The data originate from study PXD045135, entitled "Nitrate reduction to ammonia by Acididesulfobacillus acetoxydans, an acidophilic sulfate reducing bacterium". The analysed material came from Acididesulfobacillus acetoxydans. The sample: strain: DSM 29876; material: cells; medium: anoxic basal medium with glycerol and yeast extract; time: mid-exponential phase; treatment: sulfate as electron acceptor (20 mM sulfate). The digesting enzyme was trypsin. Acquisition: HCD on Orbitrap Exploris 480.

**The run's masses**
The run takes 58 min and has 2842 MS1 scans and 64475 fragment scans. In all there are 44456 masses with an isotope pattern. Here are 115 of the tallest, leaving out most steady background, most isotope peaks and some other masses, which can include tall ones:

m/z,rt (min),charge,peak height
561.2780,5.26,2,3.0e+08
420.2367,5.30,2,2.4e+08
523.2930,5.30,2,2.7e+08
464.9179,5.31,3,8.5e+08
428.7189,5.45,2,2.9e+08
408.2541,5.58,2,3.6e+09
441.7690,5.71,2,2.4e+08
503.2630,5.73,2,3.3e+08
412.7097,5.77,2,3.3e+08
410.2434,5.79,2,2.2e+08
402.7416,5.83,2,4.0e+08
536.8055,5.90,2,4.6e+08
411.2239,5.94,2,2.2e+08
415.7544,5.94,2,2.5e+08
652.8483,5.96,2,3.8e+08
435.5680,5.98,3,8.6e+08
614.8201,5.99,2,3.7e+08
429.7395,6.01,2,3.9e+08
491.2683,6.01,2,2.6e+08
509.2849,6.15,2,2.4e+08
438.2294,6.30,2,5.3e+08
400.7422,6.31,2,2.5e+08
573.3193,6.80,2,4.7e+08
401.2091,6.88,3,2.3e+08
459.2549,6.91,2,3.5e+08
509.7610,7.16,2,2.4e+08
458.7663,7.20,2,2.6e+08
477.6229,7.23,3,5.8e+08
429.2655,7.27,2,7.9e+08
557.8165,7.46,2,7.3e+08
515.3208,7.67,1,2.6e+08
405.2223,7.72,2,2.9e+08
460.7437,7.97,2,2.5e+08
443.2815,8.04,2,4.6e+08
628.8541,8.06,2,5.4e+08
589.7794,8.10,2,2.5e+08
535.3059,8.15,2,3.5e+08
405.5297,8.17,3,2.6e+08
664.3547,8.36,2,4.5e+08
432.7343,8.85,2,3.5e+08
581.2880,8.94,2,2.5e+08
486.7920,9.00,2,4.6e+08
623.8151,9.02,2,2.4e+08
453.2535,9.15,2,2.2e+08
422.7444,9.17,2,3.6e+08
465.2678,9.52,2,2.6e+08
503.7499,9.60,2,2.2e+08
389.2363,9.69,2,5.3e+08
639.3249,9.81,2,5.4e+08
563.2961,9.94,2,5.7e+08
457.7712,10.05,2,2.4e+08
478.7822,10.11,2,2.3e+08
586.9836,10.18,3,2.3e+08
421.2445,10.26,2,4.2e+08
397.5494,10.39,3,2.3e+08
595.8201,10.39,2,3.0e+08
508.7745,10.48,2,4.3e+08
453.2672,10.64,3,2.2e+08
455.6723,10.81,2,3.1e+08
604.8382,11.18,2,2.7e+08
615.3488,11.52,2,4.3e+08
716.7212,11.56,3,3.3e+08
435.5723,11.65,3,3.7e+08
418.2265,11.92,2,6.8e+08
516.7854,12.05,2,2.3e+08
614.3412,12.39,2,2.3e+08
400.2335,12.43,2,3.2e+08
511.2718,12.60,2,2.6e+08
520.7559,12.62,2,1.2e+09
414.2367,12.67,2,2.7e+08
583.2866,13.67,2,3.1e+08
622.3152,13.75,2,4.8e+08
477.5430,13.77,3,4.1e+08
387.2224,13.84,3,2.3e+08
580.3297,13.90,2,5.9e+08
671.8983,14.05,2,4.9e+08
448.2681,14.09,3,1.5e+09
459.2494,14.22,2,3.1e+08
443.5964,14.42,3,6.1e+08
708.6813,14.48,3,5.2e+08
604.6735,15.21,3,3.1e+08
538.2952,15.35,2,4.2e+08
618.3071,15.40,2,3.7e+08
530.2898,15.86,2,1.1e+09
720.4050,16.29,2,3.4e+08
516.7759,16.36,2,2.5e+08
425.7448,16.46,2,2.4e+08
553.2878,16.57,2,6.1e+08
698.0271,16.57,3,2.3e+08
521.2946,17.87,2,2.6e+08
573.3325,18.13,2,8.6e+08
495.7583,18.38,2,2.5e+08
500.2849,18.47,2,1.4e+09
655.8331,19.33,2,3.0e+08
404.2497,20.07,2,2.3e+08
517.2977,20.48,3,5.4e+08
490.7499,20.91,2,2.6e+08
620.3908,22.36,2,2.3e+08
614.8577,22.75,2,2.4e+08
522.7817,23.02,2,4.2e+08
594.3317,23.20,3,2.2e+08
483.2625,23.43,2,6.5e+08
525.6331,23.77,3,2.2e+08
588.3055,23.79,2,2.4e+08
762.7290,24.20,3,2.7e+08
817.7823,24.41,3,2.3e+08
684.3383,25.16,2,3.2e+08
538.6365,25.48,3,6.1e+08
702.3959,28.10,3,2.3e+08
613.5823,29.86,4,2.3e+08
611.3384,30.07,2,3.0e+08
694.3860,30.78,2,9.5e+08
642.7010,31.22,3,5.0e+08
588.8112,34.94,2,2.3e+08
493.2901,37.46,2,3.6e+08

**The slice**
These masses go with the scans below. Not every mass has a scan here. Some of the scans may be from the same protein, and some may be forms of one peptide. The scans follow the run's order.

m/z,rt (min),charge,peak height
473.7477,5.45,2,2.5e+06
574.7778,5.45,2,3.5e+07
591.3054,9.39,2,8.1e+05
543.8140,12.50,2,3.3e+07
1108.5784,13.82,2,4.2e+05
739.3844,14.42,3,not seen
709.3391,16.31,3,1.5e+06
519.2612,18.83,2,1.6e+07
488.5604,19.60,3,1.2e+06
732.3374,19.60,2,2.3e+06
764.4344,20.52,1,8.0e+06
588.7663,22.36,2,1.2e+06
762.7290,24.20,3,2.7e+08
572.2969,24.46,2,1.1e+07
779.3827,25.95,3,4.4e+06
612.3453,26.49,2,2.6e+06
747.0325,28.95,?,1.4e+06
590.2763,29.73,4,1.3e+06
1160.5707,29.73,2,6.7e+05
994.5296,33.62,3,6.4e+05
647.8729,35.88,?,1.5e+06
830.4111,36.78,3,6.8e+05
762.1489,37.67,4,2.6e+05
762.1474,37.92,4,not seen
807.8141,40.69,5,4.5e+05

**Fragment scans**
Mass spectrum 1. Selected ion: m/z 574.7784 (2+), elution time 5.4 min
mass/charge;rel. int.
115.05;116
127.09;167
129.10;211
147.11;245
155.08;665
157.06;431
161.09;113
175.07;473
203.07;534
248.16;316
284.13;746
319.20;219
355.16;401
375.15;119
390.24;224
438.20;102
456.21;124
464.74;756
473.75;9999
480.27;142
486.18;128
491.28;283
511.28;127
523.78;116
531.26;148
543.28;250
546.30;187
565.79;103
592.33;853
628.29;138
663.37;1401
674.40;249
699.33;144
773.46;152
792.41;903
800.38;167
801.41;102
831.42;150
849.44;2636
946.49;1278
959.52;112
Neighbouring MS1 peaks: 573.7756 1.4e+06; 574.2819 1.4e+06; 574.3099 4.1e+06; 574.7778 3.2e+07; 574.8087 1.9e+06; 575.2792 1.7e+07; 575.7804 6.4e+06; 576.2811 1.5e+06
Best hit: SDPGEATTAATK - 99%
Fragment matches: 473.75 y10++; 849.44 y9; 663.37 y7; 946.49 y10; 792.41 y8; 592.33 y6; 464.74 y10-H2O++; 284.13 PGE internal; 155.08 PG internal; 203.07 b2; 175.07 a2; 355.16 PGEA internal; 248.16 y2; 491.28 y5; 147.11 y1; 390.24 y4; 319.20 y3; 129.10 y1-H2O; 127.09 PG-CO internal; 831.42 y9-H2O; 531.26 y11++; 486.18 b5; 456.21 PGEAT internal

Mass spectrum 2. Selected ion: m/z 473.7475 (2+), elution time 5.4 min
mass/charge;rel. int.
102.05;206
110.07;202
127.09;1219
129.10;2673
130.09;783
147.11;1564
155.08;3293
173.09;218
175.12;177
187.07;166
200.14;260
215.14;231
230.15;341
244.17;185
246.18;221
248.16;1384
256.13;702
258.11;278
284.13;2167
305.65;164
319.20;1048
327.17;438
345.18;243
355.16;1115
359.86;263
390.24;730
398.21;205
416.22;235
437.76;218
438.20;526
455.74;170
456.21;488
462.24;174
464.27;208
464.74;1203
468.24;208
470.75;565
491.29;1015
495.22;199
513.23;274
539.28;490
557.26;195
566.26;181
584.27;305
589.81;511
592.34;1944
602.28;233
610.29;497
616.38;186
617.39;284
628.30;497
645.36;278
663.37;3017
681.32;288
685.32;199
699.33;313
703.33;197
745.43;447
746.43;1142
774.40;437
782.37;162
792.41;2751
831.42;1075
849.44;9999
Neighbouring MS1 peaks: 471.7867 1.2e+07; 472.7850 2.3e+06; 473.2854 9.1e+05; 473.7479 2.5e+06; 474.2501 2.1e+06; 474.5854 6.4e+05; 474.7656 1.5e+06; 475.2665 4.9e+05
Compared with scan 1, this peptide measures about 202.06 Da lighter. The two peak together, so the shorter may have broken off the longer in the ion source. The peaks in common include scan 1's y2, y3, y4, y5, y6, y7, y8 and y9. Moved by the same mass: scan 1's b5 to 284.13 (b3 here).
Best hit: PGEATTAATK - 99%
Fragment matches: 849.44 y9; 155.08 b2; 663.37 y7; 792.41 y8; 129.10 y1-H2O; 284.13 b3; 592.34 y6; 147.11 y1; 248.16 y2; 127.09 a2; 464.74 precursor-H2O++; 355.16 b4; 831.42 y9-H2O; 319.20 y3; 491.29 y5; 130.09 y1-NH3; 390.24 y4; 256.13 a3; 438.20 b5-H2O; 610.29 b7-H2O; 628.30 b7; 456.21 b5; 327.17 a4; 774.40 y8-H2O; 230.15 y2-H2O; 699.33 b8; 681.32 b8-H2O; 258.11 GEA internal; 645.36 y7-H2O; 345.18 ATTA internal; 416.22 y9-H2O++; 173.09 AT internal; 102.05 Imm-E; 557.26 b6; 187.07 GE internal; 782.37 b9-H2O

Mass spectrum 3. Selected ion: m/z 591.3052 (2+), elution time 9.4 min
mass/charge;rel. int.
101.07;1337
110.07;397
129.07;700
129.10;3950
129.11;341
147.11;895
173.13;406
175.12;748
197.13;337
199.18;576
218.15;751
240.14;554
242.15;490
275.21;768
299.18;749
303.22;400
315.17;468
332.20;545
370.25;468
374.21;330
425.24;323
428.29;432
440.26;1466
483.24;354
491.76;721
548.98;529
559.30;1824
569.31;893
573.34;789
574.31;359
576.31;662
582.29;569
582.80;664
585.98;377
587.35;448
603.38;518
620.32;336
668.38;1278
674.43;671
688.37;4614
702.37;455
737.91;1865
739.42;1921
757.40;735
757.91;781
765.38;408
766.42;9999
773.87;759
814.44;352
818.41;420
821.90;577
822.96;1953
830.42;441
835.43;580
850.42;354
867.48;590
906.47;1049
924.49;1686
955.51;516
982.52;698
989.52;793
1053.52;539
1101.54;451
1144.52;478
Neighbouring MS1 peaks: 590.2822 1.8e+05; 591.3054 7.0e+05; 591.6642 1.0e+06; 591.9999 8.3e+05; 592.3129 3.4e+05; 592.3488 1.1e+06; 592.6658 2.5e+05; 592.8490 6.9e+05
Best hit: KM(+15.99)AFDQINAK - 99%
Fragment matches: 688.37 y6; 129.10 y1-H2O; 559.30 precursor-CH4SO++; 101.07 Imm-Q; 906.47 y8; 147.11 y1; 989.52 y9-CH4SO; 573.34 y5; 218.15 y2; 582.80 precursor-NH3++; 835.43 y7; 582.29 precursor-H2O++; 332.20 y3; 1053.52 y9; 315.17 y3-NH3; 818.41 y7-NH3; 850.42 b7

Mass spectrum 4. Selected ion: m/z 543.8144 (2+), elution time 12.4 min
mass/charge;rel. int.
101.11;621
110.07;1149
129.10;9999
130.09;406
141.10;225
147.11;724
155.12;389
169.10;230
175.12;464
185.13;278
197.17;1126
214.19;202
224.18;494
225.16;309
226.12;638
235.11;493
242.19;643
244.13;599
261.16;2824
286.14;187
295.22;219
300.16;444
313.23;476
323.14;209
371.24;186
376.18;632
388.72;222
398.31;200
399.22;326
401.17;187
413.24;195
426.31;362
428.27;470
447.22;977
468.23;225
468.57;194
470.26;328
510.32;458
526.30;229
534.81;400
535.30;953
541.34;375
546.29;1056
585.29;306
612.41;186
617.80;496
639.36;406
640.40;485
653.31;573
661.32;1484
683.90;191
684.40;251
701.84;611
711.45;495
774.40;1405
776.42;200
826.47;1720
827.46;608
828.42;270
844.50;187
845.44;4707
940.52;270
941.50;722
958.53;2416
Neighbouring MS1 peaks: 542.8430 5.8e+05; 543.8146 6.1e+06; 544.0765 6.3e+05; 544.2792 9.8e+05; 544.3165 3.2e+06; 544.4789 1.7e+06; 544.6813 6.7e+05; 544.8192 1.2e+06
Best hit: KLALDVADNK - 99%
Fragment matches: 129.10 y1-H2O; 845.44 y8; 261.16 y2; 958.53 y9; 826.47 b8; 661.32 y6; 774.40 y7; 546.29 y5; 447.22 y4; 535.30 precursor-NH3++; 147.11 y1; 941.50 y9-NH3; 242.19 b2; 376.18 y3; 101.11 a1; 244.13 y2-NH3; 711.45 b7; 224.18 b2-H2O; 313.23 b3; 300.16 ALD internal; 130.09 y1-NH3; 534.81 precursor-H2O++; 541.34 b5; 426.31 b4; 399.22 ALDV internal; 225.16 b2-NH3; 185.13 LA internal; 940.52 b9; 828.42 y8-NH3; 295.22 b3-H2O; 214.19 a2; 398.31 a4; 413.24 LALD internal; 286.14 DVA internal; 401.17 DVAD internal

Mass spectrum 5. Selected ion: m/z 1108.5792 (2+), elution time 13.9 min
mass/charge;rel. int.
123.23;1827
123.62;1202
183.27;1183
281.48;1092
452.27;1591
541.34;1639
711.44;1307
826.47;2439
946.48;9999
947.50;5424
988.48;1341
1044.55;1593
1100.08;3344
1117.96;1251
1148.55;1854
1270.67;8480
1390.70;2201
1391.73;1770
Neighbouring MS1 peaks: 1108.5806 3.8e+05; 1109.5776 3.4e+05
Against scan 4, the neutral mass is about 1129.53 Da heavier. The peaks in common include that scan's b5, b7 and b8. Moved by the same mass: that scan's y2 to 1390.70 (y14 here).
Best hit: KLALDVADNKSDPGEATTAATK - 60%
Fragment matches: 946.48 y10; 1270.67 b12; 1100.08 precursor-NH3++; 826.47 b8; 1390.70 y14; 1148.55 y12; 541.34 b5; 711.44 b7

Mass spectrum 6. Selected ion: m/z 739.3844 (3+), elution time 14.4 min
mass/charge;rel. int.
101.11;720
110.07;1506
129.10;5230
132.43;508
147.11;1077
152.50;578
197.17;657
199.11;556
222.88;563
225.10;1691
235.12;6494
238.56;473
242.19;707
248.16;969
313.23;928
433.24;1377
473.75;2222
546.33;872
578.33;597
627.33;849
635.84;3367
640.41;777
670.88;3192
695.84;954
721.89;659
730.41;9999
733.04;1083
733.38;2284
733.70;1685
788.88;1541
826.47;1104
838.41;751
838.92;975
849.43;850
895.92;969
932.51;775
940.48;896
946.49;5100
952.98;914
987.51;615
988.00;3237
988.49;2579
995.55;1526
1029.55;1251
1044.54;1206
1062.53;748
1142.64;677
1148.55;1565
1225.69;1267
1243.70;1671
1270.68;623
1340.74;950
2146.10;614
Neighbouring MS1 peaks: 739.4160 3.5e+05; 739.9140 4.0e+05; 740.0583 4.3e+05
Relative to scan 1, the neutral mass is about 1067.59 Da heavier. Shared peaks include scan 1's y1, y2, y9, y10 and y10++. Moved by the same mass: that scan's b2 to 1270.68 (b12 here).
Best hit: KLALDVADNKSDPGEATTAATK - 90%
Fragment matches: 129.10 y1-H2O; 946.49 y10; 635.84 b12++; 988.00 y20++; 733.38 precursor-H2O+++; 473.75 y10++; 733.70 precursor-NH3+++; 1148.55 y12; 788.88 y16++; 1044.54 y21++; 826.47 b8; 147.11 y1; 838.92 y17++ isotope; 248.16 y2; 895.92 y18++; 695.84 y14++; 313.23 b3; 940.48 b19-H2O++; 849.43 y9; 627.33 b12-NH3++; 640.41 b6; 838.41 y17++; 101.11 a1; 242.19 b2; 1270.68 b12; 578.33 b11++

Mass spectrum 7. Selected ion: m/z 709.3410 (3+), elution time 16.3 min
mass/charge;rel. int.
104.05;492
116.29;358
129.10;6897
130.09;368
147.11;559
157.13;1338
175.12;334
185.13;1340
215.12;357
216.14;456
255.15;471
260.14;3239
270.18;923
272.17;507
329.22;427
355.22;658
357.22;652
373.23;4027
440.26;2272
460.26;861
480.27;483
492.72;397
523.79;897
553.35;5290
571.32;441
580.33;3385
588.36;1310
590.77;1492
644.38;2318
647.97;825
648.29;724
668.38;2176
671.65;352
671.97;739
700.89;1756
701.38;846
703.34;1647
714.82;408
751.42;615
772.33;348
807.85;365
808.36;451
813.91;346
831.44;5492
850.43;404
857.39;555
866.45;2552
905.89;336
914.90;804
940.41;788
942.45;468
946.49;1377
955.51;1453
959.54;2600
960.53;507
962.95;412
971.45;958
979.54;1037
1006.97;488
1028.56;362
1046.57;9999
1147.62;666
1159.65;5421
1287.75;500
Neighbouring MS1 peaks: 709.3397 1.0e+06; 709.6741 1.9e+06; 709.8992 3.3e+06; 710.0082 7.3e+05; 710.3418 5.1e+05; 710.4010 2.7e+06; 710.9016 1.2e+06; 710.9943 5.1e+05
Best hit: LALDVADNKSDPGEATTAATK plus a calcium ion in place of two protons (+37.947 Da), site not determined - 40%
Fragment matches: 129.10 y1-H2O; 703.34 precursor-H2O+++; 590.77 b11++; 946.49 y10; 185.13 b2; 157.13 a2; 971.45 y19++; 647.97 y19+++; 914.90 y18++; 147.11 y1; 857.39 y17++; 1006.97 y20++; 714.82 y14++; 130.09 y1-NH3; 807.85 y16++; 671.65 y20+++; 772.33 y15++; 905.89 y18-H2O++

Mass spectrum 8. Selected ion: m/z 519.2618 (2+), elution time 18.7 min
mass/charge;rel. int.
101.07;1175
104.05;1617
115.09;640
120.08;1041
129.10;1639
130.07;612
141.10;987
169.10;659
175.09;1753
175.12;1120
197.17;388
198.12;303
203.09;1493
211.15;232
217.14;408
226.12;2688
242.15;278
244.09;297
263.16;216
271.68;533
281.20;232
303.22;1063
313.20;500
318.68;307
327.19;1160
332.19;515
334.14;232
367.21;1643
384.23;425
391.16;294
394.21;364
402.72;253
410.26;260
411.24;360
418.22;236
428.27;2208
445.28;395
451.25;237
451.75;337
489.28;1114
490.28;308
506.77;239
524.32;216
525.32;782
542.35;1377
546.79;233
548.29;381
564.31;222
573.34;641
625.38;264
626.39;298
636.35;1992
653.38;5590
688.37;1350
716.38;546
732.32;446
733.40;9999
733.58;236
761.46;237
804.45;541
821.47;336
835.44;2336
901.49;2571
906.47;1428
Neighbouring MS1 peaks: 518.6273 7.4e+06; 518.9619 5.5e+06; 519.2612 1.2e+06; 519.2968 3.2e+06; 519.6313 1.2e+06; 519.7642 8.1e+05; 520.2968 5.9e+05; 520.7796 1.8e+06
Relative to scan 3, this peptide measures about 144.09 Da lighter. Shared peaks include that scan's y3, y5, y6, y7 and y8.
Best hit: MAFDQINAK - 99%
Fragment matches: 835.44 y7; 175.09 a2; 129.10 y1-H2O; 104.05 Imm-M; 203.09 b2; 906.47 y8; 688.37 y6; 101.07 Imm-Q; 120.08 Imm-F; 573.34 y5; 332.19 y3; 445.28 y4; 391.16 FDQ internal; 418.22 y7++; 334.14 AFD internal
Looks chimeric with: KWLPQPAPFGEKR, charge 3, m/z 518.63; its peaks: 175.12 y1; 303.22 y2; 428.27 b3; 489.28 y4; 525.32 b4; 636.35 y5; 653.38 b5; 733.40 y6; 804.45 y7; 821.47 b7; 901.49 y8

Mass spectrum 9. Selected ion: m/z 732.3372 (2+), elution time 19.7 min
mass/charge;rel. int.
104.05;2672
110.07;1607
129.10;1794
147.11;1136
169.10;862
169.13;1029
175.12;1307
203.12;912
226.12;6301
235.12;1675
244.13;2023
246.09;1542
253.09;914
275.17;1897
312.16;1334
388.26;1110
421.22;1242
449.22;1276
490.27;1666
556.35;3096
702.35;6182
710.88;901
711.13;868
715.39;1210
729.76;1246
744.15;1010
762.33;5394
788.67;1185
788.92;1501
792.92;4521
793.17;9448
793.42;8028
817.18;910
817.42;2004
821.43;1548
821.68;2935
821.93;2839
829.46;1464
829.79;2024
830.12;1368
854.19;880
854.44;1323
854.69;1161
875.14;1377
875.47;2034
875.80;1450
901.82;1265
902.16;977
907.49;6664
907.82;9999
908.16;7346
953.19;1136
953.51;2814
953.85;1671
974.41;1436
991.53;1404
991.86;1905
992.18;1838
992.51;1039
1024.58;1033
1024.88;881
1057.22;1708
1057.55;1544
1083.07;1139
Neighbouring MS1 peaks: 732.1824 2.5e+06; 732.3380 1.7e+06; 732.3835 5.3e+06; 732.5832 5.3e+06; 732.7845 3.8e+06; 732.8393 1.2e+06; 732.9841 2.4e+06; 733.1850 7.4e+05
Best hit: not identified

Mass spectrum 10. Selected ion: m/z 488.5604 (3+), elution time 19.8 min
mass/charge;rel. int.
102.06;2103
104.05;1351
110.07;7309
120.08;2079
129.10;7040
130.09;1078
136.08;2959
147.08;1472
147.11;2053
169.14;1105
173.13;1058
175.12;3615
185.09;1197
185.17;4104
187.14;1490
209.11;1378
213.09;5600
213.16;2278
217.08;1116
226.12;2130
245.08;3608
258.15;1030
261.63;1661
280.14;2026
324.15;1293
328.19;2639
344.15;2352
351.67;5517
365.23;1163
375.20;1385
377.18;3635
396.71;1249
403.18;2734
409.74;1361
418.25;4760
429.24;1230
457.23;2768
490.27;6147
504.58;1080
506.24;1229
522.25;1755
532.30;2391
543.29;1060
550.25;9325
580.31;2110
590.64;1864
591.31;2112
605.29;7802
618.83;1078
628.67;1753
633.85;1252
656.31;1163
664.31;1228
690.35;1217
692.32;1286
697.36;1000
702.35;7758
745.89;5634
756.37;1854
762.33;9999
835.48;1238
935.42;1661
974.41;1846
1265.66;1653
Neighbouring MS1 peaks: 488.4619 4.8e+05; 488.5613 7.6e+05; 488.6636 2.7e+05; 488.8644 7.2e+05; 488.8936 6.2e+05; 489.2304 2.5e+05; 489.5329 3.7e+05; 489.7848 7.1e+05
Best hit: MRDFPDPDISDR - 99%
Fragment matches: 762.33 b6; 550.25 b4; 605.29 y5; 702.35 y6; 490.27 y4; 351.67 y6++; 377.18 y3; 175.12 y1; 403.18 b3; 120.08 Imm-F; 974.41 b8; 522.25 y9-H2O++; 104.05 Imm-M; 324.15 b5++

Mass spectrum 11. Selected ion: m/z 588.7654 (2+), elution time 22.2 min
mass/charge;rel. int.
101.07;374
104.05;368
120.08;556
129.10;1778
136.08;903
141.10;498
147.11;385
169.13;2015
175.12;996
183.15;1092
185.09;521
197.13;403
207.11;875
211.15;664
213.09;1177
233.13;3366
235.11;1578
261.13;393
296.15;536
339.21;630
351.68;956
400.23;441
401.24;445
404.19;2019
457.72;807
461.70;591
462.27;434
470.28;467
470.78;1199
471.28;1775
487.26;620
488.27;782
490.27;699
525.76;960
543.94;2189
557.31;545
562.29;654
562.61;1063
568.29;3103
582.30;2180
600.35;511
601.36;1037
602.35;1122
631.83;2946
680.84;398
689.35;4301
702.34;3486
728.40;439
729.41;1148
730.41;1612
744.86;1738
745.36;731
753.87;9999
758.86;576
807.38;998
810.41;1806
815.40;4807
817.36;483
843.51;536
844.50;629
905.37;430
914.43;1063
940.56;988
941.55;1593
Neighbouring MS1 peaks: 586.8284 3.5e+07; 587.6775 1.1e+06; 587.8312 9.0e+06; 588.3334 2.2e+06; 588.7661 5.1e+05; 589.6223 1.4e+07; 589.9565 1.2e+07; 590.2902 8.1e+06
Compared with scan 10, the neutral mass is about 287.14 Da lighter. Shared peaks include that scan's y1, y4, y6 and y6++.
Best hit: DFPDPDISDR - 90%
Fragment matches: 702.34 y6; 235.11 a2; 914.43 y8; 175.12 y1; 351.68 y6++; 457.72 y8++; 490.27 y4; 120.08 Imm-F

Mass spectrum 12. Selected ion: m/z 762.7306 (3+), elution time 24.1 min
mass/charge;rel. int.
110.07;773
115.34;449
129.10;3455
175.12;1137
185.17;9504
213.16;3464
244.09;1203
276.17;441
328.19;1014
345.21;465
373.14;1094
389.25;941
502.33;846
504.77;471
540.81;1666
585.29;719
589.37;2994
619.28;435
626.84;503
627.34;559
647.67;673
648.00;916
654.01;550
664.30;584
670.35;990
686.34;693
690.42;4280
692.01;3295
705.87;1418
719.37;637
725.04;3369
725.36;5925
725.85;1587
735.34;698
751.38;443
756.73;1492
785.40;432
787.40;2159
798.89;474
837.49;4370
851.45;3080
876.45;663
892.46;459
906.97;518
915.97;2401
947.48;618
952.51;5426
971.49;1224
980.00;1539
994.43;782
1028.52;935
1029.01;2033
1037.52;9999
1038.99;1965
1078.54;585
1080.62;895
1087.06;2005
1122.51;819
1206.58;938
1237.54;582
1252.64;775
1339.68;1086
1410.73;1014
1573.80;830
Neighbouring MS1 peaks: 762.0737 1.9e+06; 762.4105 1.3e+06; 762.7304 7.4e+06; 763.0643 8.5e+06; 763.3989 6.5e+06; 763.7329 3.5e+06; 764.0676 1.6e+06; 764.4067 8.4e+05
Best hit: IVDQEKYASGDKDFTSILTR - 99%
Fragment matches: 1037.52 y18++; 185.17 a2; 952.51 y8; 837.49 y7; 690.42 y6; 213.16 b2; 725.04 y19+++; 692.01 y18+++; 851.45 y15++; 589.37 y5; 915.97 y16++; 787.40 y14++; 1029.01 y18-NH3++; 1087.06 y19++; 540.81 y9++; 980.00 y17++; 756.73 precursor-H2O+++; 705.87 y13++; 971.49 y17-NH3++; 244.09 DQ internal; 175.12 y1; 373.14 DQE internal; 328.19 b3; 1410.73 y13; 670.35 y12++; 389.25 y3; 1206.58 b11; 1028.52 y18-H2O++; 1080.62 y9; 502.33 y4; 1573.80 y14; 585.29 b5; 876.45 b7; 947.48 b8; 1078.54 y19-NH3++; 627.34 y11++ isotope; 906.97 y16-H2O++; 626.84 y11++; 798.89 b14++; 276.17 y2

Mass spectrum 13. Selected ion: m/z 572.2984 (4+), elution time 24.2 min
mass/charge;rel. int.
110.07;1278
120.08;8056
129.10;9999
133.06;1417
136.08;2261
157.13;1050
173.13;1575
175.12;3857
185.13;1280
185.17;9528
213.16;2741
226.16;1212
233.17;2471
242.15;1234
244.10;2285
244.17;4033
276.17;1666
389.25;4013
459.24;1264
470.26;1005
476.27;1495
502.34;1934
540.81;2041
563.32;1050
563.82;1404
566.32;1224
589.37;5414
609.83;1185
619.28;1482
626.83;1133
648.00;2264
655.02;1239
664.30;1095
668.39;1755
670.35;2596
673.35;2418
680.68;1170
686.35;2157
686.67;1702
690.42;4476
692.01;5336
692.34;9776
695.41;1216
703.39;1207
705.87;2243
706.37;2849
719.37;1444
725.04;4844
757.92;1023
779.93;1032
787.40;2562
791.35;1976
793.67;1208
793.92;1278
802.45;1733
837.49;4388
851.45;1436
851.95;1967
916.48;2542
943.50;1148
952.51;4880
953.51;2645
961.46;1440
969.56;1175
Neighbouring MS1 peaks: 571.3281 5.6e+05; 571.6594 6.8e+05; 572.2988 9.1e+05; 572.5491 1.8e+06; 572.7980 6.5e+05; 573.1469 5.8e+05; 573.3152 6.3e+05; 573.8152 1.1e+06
The same neutral mass as scan 12, at another charge and at about the same time. Recurring here: scan 12's y9++, y11++, y12++, y13++, y14++, y15++, y18+++ and y19+++.
Best hit: IVDQEKYASGDKDFTSILTR - 99%
Fragment matches: 185.17 a2; 120.08 Imm-F; 589.37 y5; 692.01 y18+++; 952.51 y8; 725.04 y19+++; 690.42 y6; 837.49 y7; 389.25 y3; 175.12 y1; 706.37 y13++ isotope; 213.16 b2; 670.35 y12++; 787.40 y14++; 244.10 DQ internal; 136.08 Imm-Y; 705.87 y13++; 540.81 y9++; 851.95 y15++ isotope; 502.34 y4; 276.17 y2; 851.45 y15++; 626.83 y11++

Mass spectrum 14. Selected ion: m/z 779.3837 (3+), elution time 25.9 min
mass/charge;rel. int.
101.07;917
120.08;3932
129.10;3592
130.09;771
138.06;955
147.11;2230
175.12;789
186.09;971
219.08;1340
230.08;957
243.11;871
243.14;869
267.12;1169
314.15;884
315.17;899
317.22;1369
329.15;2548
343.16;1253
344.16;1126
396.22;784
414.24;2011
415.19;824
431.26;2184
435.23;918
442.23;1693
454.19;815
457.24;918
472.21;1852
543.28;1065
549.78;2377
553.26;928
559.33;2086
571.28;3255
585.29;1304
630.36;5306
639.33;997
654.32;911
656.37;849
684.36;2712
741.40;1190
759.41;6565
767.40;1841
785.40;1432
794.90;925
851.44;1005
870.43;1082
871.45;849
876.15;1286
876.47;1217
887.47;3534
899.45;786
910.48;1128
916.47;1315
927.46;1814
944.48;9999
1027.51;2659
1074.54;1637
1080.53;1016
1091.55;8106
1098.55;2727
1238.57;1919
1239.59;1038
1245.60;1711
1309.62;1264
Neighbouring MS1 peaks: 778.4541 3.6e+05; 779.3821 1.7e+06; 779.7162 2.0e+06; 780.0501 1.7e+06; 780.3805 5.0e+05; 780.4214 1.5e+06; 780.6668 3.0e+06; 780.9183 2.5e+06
Best hit: VGGDLELTGGQAM(+15.99)FGQEAQNGIK - 99%
Fragment matches: 944.48 y9; 1091.55 y10; 759.41 y7; 630.36 y6; 120.08 Imm-F; 129.10 a2; 571.28 b6; 1098.55 b12; 684.36 b7; 1027.51 b11; 329.15 b4; 147.11 y1; 431.26 y4; 559.33 y5; 414.24 y4-NH3; 767.40 b8-H2O; 927.46 y9-NH3; 442.23 b5; 785.40 b8; 317.22 y3; 219.08 AM(+15.99) internal; 1309.62 y12; 343.16 GGDL internal; 741.40 y7-H2O; 870.43 y8-NH3; 543.28 a6; 1080.53 b12-H2O; 186.09 GQ internal; 230.08 GGD internal; 553.26 b6-H2O; 435.23 y8-H2O++; 101.07 Imm-Q; 314.15 AQN internal; 243.11 QN internal; 243.14 LE internal; 899.45 b10; 130.09 y1-NH3

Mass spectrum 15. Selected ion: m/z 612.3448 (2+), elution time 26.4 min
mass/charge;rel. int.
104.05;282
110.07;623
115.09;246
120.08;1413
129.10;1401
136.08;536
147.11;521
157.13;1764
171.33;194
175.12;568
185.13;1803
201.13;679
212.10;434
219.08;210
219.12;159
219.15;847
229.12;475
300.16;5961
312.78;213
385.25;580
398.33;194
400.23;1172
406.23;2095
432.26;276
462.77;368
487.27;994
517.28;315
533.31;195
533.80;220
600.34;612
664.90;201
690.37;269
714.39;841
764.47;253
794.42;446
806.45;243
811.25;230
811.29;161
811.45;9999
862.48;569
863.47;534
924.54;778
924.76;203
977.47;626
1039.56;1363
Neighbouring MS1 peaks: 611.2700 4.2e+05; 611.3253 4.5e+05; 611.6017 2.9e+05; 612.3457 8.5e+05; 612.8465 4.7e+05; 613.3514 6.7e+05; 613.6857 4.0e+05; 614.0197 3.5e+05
Best hit: ALDLPNLSPGAR - 99%
Fragment matches: 811.45 y8; 300.16 b3; 406.23 y8++; 185.13 b2; 157.13 a2; 1039.56 y10; 400.23 y4; 487.27 y5; 714.39 y7; 924.54 y9; 201.13 LS internal; 600.34 y6; 175.12 y1; 229.12 LD internal; 794.42 y8-NH3; 212.10 PN internal; 462.77 y9++; 806.45 b8-H2O

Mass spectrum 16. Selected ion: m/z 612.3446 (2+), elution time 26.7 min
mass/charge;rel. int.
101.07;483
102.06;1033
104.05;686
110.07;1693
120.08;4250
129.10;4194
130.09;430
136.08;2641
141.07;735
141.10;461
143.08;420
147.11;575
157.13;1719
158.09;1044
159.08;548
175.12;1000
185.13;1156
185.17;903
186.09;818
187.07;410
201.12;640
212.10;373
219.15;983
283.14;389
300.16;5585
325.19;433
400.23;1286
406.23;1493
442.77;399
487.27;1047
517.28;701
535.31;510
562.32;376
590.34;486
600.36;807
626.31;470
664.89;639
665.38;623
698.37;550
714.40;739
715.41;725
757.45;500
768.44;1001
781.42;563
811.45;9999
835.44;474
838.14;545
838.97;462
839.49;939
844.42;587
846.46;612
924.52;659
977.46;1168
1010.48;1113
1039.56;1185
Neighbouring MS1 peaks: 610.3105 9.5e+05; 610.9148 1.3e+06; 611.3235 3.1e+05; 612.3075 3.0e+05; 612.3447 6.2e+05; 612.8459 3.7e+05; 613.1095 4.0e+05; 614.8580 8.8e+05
The same precursor as scan 15 and at about the same time. The peaks in common include that scan's y1, y4, y5, y7, y8, y8++, y9 and y10.
Best hit: ALDLPNLSPGAR - 99%
Fragment matches: 811.45 y8; 300.16 b3; 157.13 a2; 406.23 y8++; 400.23 y4; 1039.56 y10; 185.13 b2; 487.27 y5; 158.09 y1-NH3; 175.12 y1; 600.36 y6; 714.40 y7; 924.52 y9; 201.12 LS internal; 325.19 LPN internal; 212.10 PN internal

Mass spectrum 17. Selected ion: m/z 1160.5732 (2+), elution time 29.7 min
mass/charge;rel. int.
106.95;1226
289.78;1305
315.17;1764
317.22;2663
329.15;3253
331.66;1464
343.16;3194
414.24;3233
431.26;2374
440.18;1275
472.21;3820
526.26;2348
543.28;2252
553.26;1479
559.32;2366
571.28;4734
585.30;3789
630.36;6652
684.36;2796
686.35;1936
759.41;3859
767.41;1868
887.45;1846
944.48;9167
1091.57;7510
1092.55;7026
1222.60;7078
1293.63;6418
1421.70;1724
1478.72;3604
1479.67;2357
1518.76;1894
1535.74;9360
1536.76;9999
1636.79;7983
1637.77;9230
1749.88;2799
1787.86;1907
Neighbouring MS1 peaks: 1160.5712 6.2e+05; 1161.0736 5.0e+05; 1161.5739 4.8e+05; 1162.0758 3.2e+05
Relative to scan 14, the neutral mass is about 16.00 Da lighter. The peaks in common include that scan's b7, y3, y4, y5, y6, y7, y9 and y10. Shifted by that mass: that scan's y12 to 1293.63.
Best hit: VGGDLELTGGQAMFGQEAQNGIK - 99%
Fragment matches: 1536.76 y15 isotope; 1535.74 y15; 944.48 y9; 1636.79 y16; 1091.57 y10; 1222.60 y11; 630.36 y6; 1293.63 y12; 571.28 b6; 759.41 y7; 1478.72 y14; 329.15 b4; 414.24 y4-NH3; 343.16 GGDL internal; 1749.88 y17; 684.36 b7; 317.22 y3; 431.26 y4; 559.32 y5; 543.28 a6; 887.45 y8; 1421.70 y13; 553.26 b6-H2O

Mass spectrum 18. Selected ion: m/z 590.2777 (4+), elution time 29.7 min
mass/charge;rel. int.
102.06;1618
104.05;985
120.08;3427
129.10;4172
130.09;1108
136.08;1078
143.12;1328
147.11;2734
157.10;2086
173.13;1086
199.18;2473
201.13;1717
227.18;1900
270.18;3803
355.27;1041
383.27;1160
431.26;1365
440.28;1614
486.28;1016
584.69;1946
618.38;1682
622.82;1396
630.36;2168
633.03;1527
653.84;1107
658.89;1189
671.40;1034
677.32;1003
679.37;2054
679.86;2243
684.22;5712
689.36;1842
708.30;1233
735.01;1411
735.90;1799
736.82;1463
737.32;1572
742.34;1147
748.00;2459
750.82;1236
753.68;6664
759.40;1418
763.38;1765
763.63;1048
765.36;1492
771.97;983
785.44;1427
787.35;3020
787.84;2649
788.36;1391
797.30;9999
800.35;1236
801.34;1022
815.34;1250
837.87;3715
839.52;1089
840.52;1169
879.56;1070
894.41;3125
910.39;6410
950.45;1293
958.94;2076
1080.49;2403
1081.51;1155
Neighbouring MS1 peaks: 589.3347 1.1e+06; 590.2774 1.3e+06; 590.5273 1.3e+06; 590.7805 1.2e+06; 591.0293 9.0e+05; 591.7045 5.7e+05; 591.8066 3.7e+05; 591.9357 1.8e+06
Best hit: VGGDLELTGGQAMFGQEAQNGIK and a calcium ion in place of two protons (+37.947 Da), position not fixed by the fragments - 40%
Fragment matches: 129.10 a2; 837.87 y16++; 120.08 Imm-F; 894.41 y17++; 787.35 y15++; 147.11 y1; 630.36 y6; 157.10 b2; 958.94 y18++; 102.06 Imm-E; 431.26 y4; 1081.51 b12-NH3; 130.09 y1-NH3; 104.05 Imm-M

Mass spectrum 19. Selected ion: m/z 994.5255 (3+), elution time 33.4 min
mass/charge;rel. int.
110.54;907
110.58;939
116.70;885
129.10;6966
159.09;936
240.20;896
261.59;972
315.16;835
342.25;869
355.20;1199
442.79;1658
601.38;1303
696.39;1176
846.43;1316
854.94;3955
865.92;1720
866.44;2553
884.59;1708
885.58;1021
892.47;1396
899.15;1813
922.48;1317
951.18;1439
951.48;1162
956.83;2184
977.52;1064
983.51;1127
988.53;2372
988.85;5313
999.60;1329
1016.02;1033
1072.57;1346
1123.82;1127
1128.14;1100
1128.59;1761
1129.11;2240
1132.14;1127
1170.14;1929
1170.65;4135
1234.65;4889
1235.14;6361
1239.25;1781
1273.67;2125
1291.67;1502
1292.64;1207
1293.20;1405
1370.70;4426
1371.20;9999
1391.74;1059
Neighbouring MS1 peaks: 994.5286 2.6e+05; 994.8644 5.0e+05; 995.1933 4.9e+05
Best hit: no peptide assigned

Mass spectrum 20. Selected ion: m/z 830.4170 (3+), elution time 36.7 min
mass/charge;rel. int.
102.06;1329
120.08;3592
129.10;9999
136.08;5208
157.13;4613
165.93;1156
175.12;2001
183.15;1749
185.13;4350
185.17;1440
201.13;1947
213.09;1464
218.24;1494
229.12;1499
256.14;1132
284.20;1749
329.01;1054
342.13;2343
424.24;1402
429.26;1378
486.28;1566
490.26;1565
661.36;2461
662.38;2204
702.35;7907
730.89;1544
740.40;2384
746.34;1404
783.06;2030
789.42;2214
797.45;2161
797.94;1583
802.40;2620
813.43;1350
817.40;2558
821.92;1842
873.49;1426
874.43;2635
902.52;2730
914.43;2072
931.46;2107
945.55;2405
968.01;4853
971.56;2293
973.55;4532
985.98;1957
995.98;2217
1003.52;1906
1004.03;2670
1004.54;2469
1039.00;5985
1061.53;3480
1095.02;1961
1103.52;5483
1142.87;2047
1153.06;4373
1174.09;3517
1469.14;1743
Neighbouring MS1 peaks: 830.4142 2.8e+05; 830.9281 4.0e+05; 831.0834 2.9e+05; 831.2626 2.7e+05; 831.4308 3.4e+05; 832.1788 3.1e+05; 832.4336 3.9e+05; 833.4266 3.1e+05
Compared with scan 10, this peptide measures about 1025.57 Da heavier. The peaks in common include scan 10's y1, y4 and y6.
Best hit: ALVESELNVAMRDFPDPDISDR - 90%
Fragment matches: 702.35 y6; 1039.00 y18++; 1103.52 y19++; 157.13 a2; 1153.06 y20++; 185.13 b2; 120.08 Imm-F; 874.43 y15++; 817.40 y14++; 914.43 y8; 175.12 y1; 1095.02 y19-NH3++; 284.20 b3; 490.26 y4; 102.06 Imm-E

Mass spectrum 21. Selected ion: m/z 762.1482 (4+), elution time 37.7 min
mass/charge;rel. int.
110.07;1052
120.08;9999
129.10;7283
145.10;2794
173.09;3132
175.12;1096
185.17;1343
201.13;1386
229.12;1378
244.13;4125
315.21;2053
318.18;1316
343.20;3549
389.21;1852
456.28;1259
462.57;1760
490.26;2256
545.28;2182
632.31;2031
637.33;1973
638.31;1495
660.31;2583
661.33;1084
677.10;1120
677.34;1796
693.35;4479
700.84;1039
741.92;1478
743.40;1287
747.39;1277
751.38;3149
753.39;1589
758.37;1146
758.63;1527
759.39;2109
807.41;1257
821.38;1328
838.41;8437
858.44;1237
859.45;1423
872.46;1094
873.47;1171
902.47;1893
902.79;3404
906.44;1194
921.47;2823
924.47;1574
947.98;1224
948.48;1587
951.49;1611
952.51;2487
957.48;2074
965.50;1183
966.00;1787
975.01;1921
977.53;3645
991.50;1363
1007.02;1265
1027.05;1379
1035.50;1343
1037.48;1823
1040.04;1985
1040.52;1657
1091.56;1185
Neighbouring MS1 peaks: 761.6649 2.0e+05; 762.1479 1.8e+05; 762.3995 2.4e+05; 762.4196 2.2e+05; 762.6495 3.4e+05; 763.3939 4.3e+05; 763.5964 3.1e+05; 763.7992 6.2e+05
Best hit: TAAVIVDQKSDYAKGLADTFISNFTAGGGK - 90%
Fragment matches: 120.08 Imm-F; 838.41 y9; 129.10 y1-H2O; 693.35 y14++; 244.13 b3; 343.20 b4; 751.38 y8; 173.09 b2; 145.10 a2; 490.26 y6; 315.21 a4; 637.33 y7; 389.21 y5; 966.00 b19-NH3++; 951.49 y10; 821.38 y9-NH3; 318.18 y4; 456.28 b5; 965.50 b19-H2O++

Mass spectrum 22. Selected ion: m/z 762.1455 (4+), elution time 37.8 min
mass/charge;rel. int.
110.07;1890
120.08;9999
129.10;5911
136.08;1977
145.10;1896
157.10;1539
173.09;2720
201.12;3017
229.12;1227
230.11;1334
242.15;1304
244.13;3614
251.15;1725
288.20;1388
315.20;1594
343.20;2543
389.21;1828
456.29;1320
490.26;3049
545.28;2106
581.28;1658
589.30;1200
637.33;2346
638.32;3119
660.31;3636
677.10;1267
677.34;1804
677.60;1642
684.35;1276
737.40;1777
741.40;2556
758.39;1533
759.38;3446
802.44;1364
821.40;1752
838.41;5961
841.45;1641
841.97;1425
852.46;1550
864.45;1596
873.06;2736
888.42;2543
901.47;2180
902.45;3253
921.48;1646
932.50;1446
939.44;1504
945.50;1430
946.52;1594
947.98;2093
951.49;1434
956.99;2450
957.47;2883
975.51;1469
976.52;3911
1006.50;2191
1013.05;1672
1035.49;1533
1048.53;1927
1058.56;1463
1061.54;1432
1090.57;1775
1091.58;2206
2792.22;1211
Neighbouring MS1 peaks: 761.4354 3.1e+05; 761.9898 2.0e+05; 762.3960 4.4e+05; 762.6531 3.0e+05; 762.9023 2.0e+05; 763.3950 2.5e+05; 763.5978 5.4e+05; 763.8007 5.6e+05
Same precursor as scan 21 and at about the same time. The peaks in common include scan 21's b2, b3, b4, y5, y6, y7, y9 and y10.
Best hit: TAAVIVDQKSDYAKGLADTFISNFTAGGGK - 90%
Fragment matches: 120.08 Imm-F; 838.41 y9; 129.10 y1-H2O; 244.13 b3; 490.26 y6; 173.09 b2; 343.20 b4; 637.33 y7; 136.08 Imm-Y; 145.10 a2; 389.21 y5; 315.20 a4; 951.49 y10; 230.11 TAG internal; 242.15 AAV internal

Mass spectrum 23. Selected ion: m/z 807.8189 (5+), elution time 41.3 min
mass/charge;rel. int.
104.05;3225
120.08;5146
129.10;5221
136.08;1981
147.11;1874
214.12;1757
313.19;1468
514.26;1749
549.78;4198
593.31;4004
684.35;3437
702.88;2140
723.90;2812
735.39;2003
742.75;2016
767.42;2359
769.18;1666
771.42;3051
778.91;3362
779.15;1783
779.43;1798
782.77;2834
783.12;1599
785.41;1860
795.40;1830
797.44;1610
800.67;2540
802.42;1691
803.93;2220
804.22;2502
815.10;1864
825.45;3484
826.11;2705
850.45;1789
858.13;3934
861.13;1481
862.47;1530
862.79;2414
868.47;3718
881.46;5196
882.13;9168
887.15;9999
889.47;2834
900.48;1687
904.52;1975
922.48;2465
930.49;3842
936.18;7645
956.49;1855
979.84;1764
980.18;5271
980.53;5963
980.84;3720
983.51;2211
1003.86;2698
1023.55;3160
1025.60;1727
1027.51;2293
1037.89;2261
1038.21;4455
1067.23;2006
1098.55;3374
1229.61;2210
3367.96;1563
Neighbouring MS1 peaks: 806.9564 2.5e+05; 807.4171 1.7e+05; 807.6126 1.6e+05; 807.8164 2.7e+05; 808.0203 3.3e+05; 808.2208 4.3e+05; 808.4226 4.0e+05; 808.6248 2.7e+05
Relative to scan 14, the neutral mass is about 1698.93 Da heavier. The peaks in common include scan 14's b7, b8, b11, b12 and y1.
Best hit: VGGDLELTGGQAMFGQEAQNGIKMAFDQINAKGGVLGGKK - 60%
Fragment matches: 887.15 y26+++; 936.18 y27+++; 980.18 y28+++ isotope; 129.10 a2; 120.08 Imm-F; 825.45 y24+++; 684.35 b7; 1098.55 b12; 104.05 Imm-M; 804.22 precursor-H2O^5; 1027.51 b11; 1229.61 b13; 147.11 y1; 785.41 b8; 979.84 y28+++; 214.12 b3

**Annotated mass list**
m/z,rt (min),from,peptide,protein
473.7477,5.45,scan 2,PGEATTAATK,Extracellular ligand-binding receptor (A0A8S0XAH4)
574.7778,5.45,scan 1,SDPGEATTAATK,Extracellular ligand-binding receptor (A0A8S0XAH4)
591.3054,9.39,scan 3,KM(+15.99)AFDQINAK,Extracellular ligand-binding receptor (A0A8S0XAH4)
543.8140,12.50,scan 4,KLALDVADNK,Extracellular ligand-binding receptor (A0A8S0XAH4)
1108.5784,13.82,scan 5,KLALDVADNKSDPGEATTAATK (uncertain),"Extracellular ligand-binding receptor (A0A8S0XAH4), if the peptide is right"
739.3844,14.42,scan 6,KLALDVADNKSDPGEATTAATK,Extracellular ligand-binding receptor (A0A8S0XAH4)
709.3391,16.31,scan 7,"LALDVADNKSDPGEATTAATK and a calcium ion in place of two protons (+37.947 Da), position not fixed by the fragments (only a guess)","Extracellular ligand-binding receptor (A0A8S0XAH4), if the peptide is right"
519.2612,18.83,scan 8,MAFDQINAK,Extracellular ligand-binding receptor (A0A8S0XAH4)
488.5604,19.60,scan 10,MRDFPDPDISDR,Uncharacterized protein (A0A8S0Y244)
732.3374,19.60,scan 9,not assigned,-
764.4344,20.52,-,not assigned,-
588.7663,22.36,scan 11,DFPDPDISDR,Uncharacterized protein (A0A8S0Y244)
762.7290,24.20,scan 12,IVDQEKYASGDKDFTSILTR,Extracellular ligand-binding receptor (A0A8S0XAH4)
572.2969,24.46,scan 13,IVDQEKYASGDKDFTSILTR,Extracellular ligand-binding receptor (A0A8S0XAH4)
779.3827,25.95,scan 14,VGGDLELTGGQAM(+15.99)FGQEAQNGIK,Extracellular ligand-binding receptor (A0A8S0XAH4)
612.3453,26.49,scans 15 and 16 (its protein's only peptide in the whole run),ALDLPNLSPGAR,Homeodomain-like (A0A8S0XD72) (rests on one peptide)
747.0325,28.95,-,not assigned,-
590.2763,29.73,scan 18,VGGDLELTGGQAMFGQEAQNGIK + a calcium ion in place of two protons (+37.947 Da) (site open) (only a guess),"Extracellular ligand-binding receptor (A0A8S0XAH4), if the peptide is right"
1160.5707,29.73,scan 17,VGGDLELTGGQAMFGQEAQNGIK,Extracellular ligand-binding receptor (A0A8S0XAH4)
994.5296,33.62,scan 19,not assigned,-
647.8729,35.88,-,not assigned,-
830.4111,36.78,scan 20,ALVESELNVAMRDFPDPDISDR,Uncharacterized protein (A0A8S0Y244)
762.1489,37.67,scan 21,TAAVIVDQKSDYAKGLADTFISNFTAGGGK,Extracellular ligand-binding receptor (A0A8S0XAH4)
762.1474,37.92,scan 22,TAAVIVDQKSDYAKGLADTFISNFTAGGGK,Extracellular ligand-binding receptor (A0A8S0XAH4)
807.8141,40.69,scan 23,VGGDLELTGGQAMFGQEAQNGIKMAFDQINAKGGVLGGKK (uncertain),"Extracellular ligand-binding receptor (A0A8S0XAH4), if the peptide is right"

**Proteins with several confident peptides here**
- Scans 1, 2, 3, 4, 6, 8, 12, 13, 14, 17, 21 and 22: 9 peptides of Extracellular ligand-binding receptor (DEACI_0435, A0A8S0XAH4). These scans cover residues 38-69, 77-98 and 178-227 of its 390 residues. Scans 5, 7, 18 and 23 may belong here too.
- Scans 10, 11 and 20: 3 peptides of Uncharacterized protein (DEACI_0527, A0A8S0Y244). These scans cover residues 35-56 of its 72 residues.